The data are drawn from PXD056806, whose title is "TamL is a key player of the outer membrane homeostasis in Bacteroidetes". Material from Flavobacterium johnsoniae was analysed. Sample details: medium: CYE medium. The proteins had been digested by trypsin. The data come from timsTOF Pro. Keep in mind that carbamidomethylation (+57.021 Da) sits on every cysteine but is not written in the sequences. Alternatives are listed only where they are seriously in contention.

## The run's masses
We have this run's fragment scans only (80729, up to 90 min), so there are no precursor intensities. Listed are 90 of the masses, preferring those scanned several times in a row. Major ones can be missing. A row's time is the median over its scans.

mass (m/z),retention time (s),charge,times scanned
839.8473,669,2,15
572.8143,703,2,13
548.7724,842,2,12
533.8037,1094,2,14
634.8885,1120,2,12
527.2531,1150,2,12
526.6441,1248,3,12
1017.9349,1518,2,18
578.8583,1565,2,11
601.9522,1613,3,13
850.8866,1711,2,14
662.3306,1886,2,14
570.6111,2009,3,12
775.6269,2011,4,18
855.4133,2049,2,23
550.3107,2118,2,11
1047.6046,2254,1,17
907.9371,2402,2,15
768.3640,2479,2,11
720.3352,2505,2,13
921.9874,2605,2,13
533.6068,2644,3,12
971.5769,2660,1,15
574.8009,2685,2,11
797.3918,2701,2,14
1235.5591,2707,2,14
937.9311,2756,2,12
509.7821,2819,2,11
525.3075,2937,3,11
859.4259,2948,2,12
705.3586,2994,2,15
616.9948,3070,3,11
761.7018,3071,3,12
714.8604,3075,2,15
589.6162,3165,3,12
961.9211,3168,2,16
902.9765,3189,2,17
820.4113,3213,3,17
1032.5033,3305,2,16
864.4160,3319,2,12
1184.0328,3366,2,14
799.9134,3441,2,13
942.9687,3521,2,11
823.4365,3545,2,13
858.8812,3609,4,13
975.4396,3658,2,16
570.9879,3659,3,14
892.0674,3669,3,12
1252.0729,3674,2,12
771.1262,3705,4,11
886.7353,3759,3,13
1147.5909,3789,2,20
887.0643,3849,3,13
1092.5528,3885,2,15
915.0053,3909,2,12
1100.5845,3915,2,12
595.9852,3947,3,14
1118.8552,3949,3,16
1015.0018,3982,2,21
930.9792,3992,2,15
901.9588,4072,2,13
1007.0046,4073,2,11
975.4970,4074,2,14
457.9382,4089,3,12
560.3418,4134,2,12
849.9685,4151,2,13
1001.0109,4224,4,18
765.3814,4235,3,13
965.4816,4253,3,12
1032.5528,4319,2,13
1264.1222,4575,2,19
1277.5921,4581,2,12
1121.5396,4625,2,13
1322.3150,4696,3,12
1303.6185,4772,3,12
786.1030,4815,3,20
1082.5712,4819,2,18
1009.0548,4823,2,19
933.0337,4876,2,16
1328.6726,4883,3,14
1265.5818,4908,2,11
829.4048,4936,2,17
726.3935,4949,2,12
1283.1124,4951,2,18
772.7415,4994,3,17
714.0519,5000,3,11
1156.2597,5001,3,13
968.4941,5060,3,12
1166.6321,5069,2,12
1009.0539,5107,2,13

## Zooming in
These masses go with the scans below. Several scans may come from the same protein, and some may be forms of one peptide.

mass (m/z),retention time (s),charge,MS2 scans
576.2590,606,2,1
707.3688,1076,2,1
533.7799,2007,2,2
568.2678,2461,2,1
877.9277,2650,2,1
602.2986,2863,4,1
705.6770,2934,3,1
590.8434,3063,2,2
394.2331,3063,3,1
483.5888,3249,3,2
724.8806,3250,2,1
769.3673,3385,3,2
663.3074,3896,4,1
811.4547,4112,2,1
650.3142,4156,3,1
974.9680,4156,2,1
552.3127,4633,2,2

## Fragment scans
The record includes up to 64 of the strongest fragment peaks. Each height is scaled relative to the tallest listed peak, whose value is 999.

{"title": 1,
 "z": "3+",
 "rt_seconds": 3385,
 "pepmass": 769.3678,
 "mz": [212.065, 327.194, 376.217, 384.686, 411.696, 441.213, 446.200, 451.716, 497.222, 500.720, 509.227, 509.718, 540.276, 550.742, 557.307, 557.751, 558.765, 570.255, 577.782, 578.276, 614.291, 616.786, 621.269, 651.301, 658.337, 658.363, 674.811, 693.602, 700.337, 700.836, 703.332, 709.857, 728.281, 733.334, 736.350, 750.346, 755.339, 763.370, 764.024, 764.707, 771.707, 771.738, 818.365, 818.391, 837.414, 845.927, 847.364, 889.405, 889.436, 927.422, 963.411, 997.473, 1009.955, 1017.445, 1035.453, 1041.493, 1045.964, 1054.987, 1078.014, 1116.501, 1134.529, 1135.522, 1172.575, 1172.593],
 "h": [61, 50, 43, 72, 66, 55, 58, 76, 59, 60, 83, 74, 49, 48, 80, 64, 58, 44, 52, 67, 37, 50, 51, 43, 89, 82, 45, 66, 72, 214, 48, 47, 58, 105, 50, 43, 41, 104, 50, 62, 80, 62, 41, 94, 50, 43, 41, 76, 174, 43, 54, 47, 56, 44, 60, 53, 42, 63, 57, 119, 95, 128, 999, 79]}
What each peak is: 557.307 y5, 658.363 y6 +T, 818.391 y7 +C, 889.405 y8 +A, 1172.575 y11 +PSV, 733.334 b6, 847.364 b7 +N, 1035.453 b9 +TS, 1134.529 b10 +V, 1009.955 b19++, 540.276 y5-NH3, 577.782 y11-H2O++, 578.276 y11-NH3++, 1017.445 b9-H2O, 509.227 b9-H2O++, 509.718 b9-NH3++, 1116.501 b10-H2O, 558.765 b10-H2O++, 651.301 b12-NH3++, 700.337 b13-H2O++, 700.836 b13-NH3++, 736.350 b14-NH3++, 763.370 prec-H2O+++
Sequence: VFDAHYNTSVPSVACTPGDIR, probability 0.90

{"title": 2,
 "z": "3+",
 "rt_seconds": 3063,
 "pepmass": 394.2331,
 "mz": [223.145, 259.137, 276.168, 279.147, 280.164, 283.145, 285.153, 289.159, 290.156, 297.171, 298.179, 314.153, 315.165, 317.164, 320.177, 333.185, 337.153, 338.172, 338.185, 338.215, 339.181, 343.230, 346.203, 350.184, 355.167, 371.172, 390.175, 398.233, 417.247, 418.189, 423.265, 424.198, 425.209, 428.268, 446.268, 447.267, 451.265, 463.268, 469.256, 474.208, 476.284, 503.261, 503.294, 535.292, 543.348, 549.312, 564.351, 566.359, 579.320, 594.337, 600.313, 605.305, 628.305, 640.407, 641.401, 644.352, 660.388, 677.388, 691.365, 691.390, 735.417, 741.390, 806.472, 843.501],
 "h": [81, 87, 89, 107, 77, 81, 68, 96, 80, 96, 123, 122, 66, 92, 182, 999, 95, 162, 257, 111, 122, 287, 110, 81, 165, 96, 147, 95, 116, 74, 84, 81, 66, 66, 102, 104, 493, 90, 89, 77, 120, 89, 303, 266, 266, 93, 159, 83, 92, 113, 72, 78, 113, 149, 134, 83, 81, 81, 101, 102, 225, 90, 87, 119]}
What each peak is: 276.168 y2 +TR, 333.185 y3 +G, 446.268 y4 +L, 503.294 y5 +G, 843.501 y8 +LLN, 338.185 b3 +SIH, 451.265 b4 +L, 564.351 b5 +L, 735.417 b7 +NG, 259.137 y2-NH3, 428.268 y4-H2O, 600.313 y6-NH3, 320.177 b3-H2O, 660.388 b6-H2O
Sequence: SIHLLNGLGTR, probability 0.90; SLHILNGLGTR, probability 0.05

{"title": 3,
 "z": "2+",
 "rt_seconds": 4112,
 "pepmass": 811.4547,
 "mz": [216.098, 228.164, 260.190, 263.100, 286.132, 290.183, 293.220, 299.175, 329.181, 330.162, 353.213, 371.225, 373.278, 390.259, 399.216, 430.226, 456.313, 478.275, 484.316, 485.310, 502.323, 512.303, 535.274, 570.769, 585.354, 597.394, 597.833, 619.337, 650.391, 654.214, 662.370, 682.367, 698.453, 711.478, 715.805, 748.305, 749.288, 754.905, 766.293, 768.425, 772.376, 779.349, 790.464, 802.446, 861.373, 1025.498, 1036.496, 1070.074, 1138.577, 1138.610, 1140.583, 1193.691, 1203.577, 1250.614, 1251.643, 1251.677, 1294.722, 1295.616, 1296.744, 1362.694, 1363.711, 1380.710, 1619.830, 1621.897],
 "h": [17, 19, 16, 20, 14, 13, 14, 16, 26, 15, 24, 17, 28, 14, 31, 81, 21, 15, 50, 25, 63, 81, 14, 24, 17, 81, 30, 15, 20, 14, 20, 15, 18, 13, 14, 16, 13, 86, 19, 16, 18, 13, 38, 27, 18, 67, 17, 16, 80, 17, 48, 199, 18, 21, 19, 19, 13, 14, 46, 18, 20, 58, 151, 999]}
What each peak is: 373.278 y3 +IIK, 502.323 y4 +E, 1025.498 y8, 1138.577 y9 +I, 1251.677 y10 +I, 1380.710 y11 +E, 754.905 y12++ +K, 371.225 b3 +IKE, 484.316 b4 +I, 597.394 b5 +I, 698.453 b6 +T, 1362.694 b11, 353.213 b3-H2O, 802.446 prec-H2O++
Sequence: IKEIITCDFEIIK, probability 0.90

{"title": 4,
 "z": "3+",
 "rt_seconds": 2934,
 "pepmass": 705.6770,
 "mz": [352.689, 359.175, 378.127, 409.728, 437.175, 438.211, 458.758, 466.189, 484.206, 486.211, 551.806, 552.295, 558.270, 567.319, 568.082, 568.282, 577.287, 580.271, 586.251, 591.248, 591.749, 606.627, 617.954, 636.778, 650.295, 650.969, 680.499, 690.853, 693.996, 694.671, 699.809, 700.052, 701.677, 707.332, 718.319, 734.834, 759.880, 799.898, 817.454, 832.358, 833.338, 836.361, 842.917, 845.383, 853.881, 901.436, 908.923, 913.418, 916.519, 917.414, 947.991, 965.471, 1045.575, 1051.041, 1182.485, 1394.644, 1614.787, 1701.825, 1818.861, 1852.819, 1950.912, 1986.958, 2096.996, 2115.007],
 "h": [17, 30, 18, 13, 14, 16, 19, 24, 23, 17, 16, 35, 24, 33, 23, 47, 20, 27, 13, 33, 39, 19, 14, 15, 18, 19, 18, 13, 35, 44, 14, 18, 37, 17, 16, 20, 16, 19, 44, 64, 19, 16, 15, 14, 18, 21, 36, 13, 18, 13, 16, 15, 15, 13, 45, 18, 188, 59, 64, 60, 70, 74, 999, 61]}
What each peak is: 567.319 y5, 352.689 y6++ +H, 817.454 y7 +L, 916.519 y8 +V, 458.758 y8++, 1045.575 y9 +E, 551.806 y10++ +G, 690.853 y12++ +DY, 1614.787 y14 +PH, 1701.825 y15 +S, 908.923 y16++ +D, 965.471 y17++ +I, 1986.958 y18 +G, 853.881 b16++, 842.917 y15-NH3++, 484.206 b5-NH3, 580.271 b6-H2O, 718.319 b7-NH3, 359.175 b7-H2O++, 832.358 b8-H2O, 833.338 b8-NH3, 1182.485 b11-NH3, 591.248 b11-H2O++, 591.749 b11-NH3++, 1394.644 b13-NH3, 845.383 b16-NH3++, 1852.819 b17-NH3, 1950.912 b18-H2O, 2115.007 prec, 437.175 internal-DSPH
Sequence: QGIDSPHDYGEVLHTGYVK, probability 0.99

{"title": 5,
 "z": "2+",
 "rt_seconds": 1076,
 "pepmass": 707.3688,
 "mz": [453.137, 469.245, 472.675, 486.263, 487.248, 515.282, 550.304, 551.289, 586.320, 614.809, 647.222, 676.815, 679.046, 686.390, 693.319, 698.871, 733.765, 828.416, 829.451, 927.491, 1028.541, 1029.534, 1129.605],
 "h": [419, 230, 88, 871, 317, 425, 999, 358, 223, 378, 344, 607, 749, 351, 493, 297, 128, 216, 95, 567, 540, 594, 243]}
What each peak is: 486.263 y4, 828.416 y8, 927.491 y9 +V, 1028.541 y10 +T, 1129.605 y11 +T, 487.248 b5, 586.320 b6 +V, 469.245 b5-H2O
Sequence: VANTTVVGADPQNK, probability 0.90

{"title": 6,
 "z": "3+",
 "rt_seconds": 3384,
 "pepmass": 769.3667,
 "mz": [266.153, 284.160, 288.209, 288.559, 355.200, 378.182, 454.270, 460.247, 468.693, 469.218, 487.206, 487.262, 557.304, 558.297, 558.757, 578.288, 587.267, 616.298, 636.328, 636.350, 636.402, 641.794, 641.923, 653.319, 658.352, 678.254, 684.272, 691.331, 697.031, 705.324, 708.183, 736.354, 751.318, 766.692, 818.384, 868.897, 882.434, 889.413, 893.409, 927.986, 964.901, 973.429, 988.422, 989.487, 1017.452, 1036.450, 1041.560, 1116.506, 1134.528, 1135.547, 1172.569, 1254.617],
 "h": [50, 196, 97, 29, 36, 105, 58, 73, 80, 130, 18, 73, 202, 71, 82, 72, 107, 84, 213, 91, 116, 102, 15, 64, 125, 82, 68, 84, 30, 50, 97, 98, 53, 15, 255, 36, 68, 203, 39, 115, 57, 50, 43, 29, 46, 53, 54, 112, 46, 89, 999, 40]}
Same precursor as scan 1 and at about the same time. The peaks in common include scan 1's b10, y5, y6, y7, y8 and y11.
What each peak is: 460.247 y4, 557.304 y5 +P, 658.352 y6 +T, 818.384 y7 +C, 889.413 y8 +A, 1172.569 y11 +PSV, 636.328 y12++ +V, 1134.528 b10, 616.298 b11++ +P, 578.288 y11-NH3++, 1254.617 y12-NH3, 1017.452 b9-H2O, 1116.506 b10-H2O, 558.757 b10-H2O++, 736.354 b14-NH3++, 266.153 internal-SVP-H2O, 284.160 internal-SVP, 355.200 internal-PSVA
Sequence: VFDAHYNTSVPSVACTPGDIR, probability 0.90

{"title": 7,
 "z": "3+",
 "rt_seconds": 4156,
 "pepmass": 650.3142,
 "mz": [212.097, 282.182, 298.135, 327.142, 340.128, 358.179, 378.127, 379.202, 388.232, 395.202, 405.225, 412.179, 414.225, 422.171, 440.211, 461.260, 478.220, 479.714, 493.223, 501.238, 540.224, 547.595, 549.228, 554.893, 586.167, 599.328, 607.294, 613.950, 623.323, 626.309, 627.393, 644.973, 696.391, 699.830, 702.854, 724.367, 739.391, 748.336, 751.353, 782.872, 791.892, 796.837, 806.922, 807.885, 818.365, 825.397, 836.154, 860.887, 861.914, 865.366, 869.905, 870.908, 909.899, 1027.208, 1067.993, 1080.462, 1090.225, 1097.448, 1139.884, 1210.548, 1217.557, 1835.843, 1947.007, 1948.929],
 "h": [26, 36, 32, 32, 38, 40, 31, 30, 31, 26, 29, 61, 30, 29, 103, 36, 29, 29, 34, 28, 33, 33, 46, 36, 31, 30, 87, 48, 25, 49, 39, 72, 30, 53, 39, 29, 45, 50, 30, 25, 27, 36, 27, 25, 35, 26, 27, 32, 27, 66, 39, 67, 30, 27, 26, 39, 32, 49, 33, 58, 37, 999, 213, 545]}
What each peak is: 748.336 y6, 1097.448 y9 +SFD, 549.228 y9++, 1210.548 y10 +I, 869.905 y15++, 1835.843 y16 +P, 440.211 b4, 739.391 b7 +ISV, 540.224 y9-H2O++, 860.887 y15-H2O++, 909.899 y16-NH3++, 1948.929 prec, 378.127 internal-FDD, 626.309 internal-PNDISV
Sequence: IPNDISVISFDDHDSFK, probability 0.90

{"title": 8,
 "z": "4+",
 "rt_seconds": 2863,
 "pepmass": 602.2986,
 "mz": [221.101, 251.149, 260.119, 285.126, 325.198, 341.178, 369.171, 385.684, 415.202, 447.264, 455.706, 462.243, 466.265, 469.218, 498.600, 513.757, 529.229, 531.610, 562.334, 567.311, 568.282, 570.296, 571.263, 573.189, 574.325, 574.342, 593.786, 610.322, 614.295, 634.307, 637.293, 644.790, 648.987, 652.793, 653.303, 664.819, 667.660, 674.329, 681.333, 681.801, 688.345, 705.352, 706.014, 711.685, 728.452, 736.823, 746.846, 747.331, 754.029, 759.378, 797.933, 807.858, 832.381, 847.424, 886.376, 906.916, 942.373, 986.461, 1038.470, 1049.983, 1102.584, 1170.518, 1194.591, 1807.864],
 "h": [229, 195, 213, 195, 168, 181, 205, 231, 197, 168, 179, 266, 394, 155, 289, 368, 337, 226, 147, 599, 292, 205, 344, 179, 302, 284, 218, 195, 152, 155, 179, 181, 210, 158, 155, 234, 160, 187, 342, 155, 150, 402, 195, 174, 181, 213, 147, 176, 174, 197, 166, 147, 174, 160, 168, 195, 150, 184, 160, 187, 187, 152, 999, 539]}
What each peak is: 466.265 y4, 567.311 y5 +T, 1102.584 y10, 759.378 y13++ +HDY, 705.352 b6, 513.757 b9++ +SPH, 571.263 b10++ +D, 652.793 b11++ +Y, 568.282 b15+++, 754.029 b20+++, 736.823 b13-H2O++
Sequence: KYQGIDSPHDYGEVLHTGYVK, probability 0.90

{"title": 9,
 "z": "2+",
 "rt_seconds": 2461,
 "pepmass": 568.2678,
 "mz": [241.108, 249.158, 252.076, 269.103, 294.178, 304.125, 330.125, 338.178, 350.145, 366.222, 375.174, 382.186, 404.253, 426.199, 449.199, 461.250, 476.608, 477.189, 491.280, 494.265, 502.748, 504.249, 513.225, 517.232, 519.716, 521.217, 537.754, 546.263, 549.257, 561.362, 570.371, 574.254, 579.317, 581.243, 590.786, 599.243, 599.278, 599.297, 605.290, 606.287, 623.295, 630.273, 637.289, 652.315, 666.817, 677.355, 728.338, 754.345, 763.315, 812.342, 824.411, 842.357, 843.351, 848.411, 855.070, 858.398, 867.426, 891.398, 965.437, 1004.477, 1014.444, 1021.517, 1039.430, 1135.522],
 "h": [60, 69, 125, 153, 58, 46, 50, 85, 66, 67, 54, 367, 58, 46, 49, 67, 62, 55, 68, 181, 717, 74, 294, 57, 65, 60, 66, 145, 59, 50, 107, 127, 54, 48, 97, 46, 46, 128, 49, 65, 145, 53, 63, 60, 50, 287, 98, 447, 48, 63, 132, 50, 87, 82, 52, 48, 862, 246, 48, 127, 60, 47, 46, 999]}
What each peak is: 294.178 y2 +FK, 494.265 y4 +EA, 623.295 y5 +E, 754.345 y6 +M, 867.426 y7 +I, 1004.477 y8 +H, 502.748 y8++, 269.103 b2 +MH, 382.186 b3 +I, 513.225 b4 +M, 842.357 b7 +EEA, 605.290 y5-H2O, 241.108 a2, 1135.522 prec, 330.125 internal-EEA
Sequence: MHIMEEAFK, probability 0.99

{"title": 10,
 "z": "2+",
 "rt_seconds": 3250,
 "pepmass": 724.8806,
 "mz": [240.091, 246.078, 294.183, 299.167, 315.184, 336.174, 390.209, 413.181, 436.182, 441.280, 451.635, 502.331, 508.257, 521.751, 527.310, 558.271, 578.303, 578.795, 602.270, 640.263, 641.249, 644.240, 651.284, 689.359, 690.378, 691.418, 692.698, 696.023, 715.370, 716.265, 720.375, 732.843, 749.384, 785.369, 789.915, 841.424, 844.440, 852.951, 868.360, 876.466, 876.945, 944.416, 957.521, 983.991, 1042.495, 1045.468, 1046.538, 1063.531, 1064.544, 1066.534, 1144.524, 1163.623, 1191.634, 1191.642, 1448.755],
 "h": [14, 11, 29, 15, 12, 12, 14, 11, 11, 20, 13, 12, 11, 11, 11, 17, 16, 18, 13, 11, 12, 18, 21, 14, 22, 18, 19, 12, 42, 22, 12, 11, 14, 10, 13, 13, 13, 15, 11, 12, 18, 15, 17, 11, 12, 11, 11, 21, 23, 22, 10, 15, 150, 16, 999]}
What each peak is: 294.183 y2 +FK, 691.418 y6, 1063.531 y10, 1191.634 y11 +K, 689.359 y12++ +W, 558.271 b5, 1042.495 b10, 521.751 b10++, 578.303 b11++ +I, 1448.755 prec
Sequence: AWKGDEAGNLIFK, probability 0.90

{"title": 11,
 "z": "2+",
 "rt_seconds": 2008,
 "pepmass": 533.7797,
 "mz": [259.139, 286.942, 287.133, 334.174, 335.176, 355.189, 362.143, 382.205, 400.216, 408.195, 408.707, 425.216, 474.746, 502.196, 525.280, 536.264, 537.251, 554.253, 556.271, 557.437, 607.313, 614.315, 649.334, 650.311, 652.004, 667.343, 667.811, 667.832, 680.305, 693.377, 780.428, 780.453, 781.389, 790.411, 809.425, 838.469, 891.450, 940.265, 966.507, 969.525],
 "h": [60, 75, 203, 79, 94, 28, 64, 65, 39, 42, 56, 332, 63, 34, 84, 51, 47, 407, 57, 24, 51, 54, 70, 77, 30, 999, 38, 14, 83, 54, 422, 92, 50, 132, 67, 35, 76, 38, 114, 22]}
What each peak is: 425.216 y3 +SYR, 554.253 y4 +E, 667.343 y5 +L, 334.174 y5++, 780.428 y6 +L, 287.133 b3 +TGQ, 400.216 b4 +L, 408.195 y3-NH3, 649.334 y5-H2O, 650.311 y5-NH3, 891.450 y7-NH3, 474.746 y8-NH3++, 382.205 b4-H2O, 259.139 a3
Sequence: TGQLLESYR, probability 0.99

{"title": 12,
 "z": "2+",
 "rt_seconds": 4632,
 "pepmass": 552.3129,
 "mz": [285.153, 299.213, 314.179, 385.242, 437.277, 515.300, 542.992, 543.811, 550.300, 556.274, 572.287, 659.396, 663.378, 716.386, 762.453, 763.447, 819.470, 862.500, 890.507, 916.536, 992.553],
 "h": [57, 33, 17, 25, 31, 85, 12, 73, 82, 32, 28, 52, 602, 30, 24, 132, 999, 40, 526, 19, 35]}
What each peak is: 550.300 y4, 663.378 y5 +L, 762.453 y6 +V, 819.470 y7 +G, 890.507 y8 +A, 285.153 b4, 515.300 y10-NH3++, 543.811 prec-NH3++
Sequence: GGVAGVLDFLR, probability 0.99

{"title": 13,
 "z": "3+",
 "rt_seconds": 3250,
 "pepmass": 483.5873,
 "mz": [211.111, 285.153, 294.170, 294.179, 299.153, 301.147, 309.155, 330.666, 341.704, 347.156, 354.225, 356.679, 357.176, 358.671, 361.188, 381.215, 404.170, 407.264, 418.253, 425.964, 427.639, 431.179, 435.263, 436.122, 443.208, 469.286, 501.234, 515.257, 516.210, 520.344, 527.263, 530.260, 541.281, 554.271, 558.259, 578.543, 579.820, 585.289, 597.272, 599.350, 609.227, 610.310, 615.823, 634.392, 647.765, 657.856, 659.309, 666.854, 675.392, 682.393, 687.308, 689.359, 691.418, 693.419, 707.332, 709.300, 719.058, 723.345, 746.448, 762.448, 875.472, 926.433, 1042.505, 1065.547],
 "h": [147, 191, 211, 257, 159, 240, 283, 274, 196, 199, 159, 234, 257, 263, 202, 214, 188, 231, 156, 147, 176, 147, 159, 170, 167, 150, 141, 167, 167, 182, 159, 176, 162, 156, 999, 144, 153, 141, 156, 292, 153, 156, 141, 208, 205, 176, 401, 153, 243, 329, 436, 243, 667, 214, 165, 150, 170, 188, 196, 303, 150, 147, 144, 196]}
The same neutral mass as scan 10, at another charge and at about the same time. Recurring here: scan 10's b5, b10, y2, y6 and y12++.
What each peak is: 294.179 y2 +FK, 407.264 y3 +I, 520.344 y4 +L, 634.392 y5 +N, 691.418 y6 +G, 762.448 y7 +A, 689.359 y12++, 558.259 b5, 687.308 b6 +E, 1042.505 b10, 659.309 a6, 285.153 internal-GNL, 301.147 internal-KGD
Sequence: AWKGDEAGNLIFK, probability 0.99

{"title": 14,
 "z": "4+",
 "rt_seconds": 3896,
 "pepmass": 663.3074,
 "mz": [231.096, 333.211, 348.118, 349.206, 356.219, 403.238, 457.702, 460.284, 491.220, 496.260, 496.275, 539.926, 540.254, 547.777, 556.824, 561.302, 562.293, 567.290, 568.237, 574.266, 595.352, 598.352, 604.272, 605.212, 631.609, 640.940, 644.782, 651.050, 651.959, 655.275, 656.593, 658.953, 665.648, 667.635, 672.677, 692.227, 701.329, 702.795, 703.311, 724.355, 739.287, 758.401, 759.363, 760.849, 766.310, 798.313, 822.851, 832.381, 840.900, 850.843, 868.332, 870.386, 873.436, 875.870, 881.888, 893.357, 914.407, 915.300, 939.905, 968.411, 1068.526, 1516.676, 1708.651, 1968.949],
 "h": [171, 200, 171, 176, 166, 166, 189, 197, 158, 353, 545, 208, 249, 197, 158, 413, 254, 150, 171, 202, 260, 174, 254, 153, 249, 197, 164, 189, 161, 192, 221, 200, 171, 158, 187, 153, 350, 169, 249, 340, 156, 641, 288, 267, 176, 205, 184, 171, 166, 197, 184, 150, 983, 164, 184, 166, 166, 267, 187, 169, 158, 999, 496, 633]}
What each peak is: 333.211 y3 +SVK, 496.275 y4 +Y, 595.352 y5 +V, 758.401 y6 +Y, 873.436 y7 +D, 701.329 b11++, 1516.676 b12 +D, 832.381 b13++ +F, 631.609 b15+++ +ND, 568.237 internal-QEFY
Sequence: IPHTDRQEFYNDFNDYVYSVK, probability 0.90

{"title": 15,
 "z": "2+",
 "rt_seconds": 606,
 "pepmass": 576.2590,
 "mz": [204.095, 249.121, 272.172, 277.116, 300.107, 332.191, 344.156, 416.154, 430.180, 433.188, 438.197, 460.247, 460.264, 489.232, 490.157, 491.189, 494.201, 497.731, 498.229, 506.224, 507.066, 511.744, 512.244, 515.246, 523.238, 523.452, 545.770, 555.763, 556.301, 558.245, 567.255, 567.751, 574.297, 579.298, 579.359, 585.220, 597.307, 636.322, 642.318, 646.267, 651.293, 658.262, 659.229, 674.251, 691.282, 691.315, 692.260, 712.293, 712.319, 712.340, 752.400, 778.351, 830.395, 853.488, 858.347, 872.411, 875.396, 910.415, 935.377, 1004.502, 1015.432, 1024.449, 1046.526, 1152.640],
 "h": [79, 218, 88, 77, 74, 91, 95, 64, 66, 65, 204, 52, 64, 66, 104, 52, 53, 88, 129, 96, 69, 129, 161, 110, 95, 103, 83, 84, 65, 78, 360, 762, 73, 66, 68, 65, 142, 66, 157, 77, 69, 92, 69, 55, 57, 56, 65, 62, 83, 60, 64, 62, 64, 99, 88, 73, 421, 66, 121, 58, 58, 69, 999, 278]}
What each peak is: 332.191 y3 +NAK, 460.247 y4 +Q, 597.307 y5 +H, 712.340 y6 +D, 875.396 y7 +Y, 438.197 y7++, 511.744 y8++ +F, 277.116 b2 +EF, 692.260 b5 +YDH, 674.251 b5-H2O, 494.201 b8-H2O++, 249.121 a2, 567.255 prec-H2O++, 567.751 prec-NH3++, 416.154 internal-YDH, 512.244 y8++ iso1
Sequence: EFYDHQNAK, probability 0.99

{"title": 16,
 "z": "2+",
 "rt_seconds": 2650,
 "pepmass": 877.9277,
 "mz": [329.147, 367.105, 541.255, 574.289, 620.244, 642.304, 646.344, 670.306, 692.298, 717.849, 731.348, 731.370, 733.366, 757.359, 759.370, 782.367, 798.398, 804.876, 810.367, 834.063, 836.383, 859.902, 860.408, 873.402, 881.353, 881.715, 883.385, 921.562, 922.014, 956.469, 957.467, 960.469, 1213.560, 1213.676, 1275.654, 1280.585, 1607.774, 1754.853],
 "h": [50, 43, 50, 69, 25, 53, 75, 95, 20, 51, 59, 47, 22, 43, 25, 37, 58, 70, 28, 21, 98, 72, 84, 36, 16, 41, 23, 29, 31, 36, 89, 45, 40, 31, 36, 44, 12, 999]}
What each peak is: 957.467 y8, 1607.774 y13, 798.398 b6, 804.876 b13++, 1754.853 prec
Sequence: FPDFKYYM[+15.9949]TTLANK, probability 0.35

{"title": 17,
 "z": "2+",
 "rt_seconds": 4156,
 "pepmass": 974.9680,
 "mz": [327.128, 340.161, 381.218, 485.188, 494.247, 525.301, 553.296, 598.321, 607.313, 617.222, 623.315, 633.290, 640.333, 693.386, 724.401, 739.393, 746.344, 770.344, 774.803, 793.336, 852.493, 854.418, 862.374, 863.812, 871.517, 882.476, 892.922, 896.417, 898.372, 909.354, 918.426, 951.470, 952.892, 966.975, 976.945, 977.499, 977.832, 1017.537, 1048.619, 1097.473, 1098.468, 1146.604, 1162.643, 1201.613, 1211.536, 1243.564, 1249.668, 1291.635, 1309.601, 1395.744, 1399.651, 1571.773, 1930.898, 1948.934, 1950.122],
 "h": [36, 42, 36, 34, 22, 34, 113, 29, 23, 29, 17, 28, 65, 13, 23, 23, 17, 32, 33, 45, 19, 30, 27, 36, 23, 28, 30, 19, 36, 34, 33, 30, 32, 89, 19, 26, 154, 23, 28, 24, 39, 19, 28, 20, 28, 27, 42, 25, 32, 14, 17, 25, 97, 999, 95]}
What each peak is: 381.218 y3 +SFK, 633.290 y5 +HD, 1097.473 y9, 1309.601 y11 +VI, 918.426 y16++, 553.296 b5, 640.333 b6 +S, 739.393 b7 +V, 852.493 b8 +I, 1201.613 b11 +SFD, 623.315 b6-NH3, 892.922 b16-H2O++, 525.301 a5, 1948.934 prec
Sequence: IPNDISVISFDDHDSFK, probability 0.99

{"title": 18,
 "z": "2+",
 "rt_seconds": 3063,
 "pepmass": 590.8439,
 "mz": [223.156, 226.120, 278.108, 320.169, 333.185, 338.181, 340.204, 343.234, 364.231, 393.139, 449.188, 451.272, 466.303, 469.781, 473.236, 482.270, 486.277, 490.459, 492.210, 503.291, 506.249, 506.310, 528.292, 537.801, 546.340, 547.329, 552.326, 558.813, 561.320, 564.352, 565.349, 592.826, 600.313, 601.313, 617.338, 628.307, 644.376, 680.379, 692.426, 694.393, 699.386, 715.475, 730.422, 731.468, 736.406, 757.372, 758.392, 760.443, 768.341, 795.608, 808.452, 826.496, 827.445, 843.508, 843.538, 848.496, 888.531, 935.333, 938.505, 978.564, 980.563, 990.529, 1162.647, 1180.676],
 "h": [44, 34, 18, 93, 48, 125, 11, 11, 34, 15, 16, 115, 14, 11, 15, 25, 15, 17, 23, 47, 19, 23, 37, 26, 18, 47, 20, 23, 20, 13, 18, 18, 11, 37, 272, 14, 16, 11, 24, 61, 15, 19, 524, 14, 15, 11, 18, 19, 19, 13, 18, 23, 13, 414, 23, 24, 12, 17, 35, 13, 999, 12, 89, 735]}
The same neutral mass as scan 2, at another charge and at about the same time. Recurring here: scan 2's b3, b4, b5, y3, y5 and y8.
What each peak is: 333.185 y3 +GTR, 503.291 y5 +GL, 617.338 y6 +N, 730.422 y7 +L, 843.508 y8 +L, 980.563 y9 +H, 547.329 y10++ +I, 338.181 b3 +SIH, 451.272 b4 +L, 564.352 b5 +L, 848.496 b8 +NGL, 600.313 y6-NH3, 482.270 y9-NH3++, 320.169 b3-H2O, 546.340 b5-H2O, 1180.676 prec
Sequence: SIHLLNGLGTR, probability 0.90; SLHILNGLGTR, probability 0.05

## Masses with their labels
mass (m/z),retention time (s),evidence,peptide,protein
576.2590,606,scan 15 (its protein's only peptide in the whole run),EFYDHQNAK,"Helix-turn-helix-domain containing protein, AraC type (A5FDF6) (rests on one peptide)"
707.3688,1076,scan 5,VANTTVVGADPQNK,Conserved repeat domain protein (A5FE73)
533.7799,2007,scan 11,TGQLLESYR,FAD dependent oxidoreductase (A5FIT3)
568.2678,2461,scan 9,MHIMEEAFK,atoD
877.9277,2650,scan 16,FPDFKYYM[+15.9949]TTLANK (only a guess),"Polysaccharide deacetylase (A5FIG2), if the peptide is right"
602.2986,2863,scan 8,KYQGIDSPHDYGEVLHTGYVK,FAD dependent oxidoreductase (A5FIT3)
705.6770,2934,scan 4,QGIDSPHDYGEVLHTGYVK,FAD dependent oxidoreductase (A5FIT3)
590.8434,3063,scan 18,SIHLLNGLGTR,FAD dependent oxidoreductase (A5FIT3)
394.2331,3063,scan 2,SIHLLNGLGTR,FAD dependent oxidoreductase (A5FIT3)
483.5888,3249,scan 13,AWKGDEAGNLIFK,atoD
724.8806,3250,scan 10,AWKGDEAGNLIFK,atoD
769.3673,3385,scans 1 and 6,VFDAHYNTSVPSVACTPGDIR,Conserved repeat domain protein (A5FE73)
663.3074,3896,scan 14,IPHTDRQEFYNDFNDYVYSVK,Peptidase M1 membrane alanine aminopeptidase domain-containing protein (A0A1M5J9L9)
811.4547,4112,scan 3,IKEIITCDFEIIK,FAD dependent oxidoreductase (A5FIT3)
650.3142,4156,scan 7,IPNDISVISFDDHDSFK,"Transcriptional regulator, LacI family (A5FGE3)"
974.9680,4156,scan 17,IPNDISVISFDDHDSFK,"Transcriptional regulator, LacI family (A5FGE3)"
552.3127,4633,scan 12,GGVAGVLDFLR,Conserved repeat domain protein (A5FE73)

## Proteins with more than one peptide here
- Scans 1, 5, 6 and 12: 3 peptides of Conserved repeat domain protein (Fjoh_3478, A5FE73). These scans cover residues 1533-1553, 1689-1699 and 1706-1719 of its 3737 residues.
- Scans 2, 3, 4, 8, 11 and 18: 5 peptides of FAD dependent oxidoreductase (Fjoh_1858, A5FIT3). These scans cover residues 121-150, 267-279 and 303-313 of its 357 residues.
- Scans 9, 10 and 13: 2 peptides of 3-oxoacid CoA-transferase subunit A (atoD, Q8KRN8). These scans cover residues 141-149 and 157-169 of its 233 residues.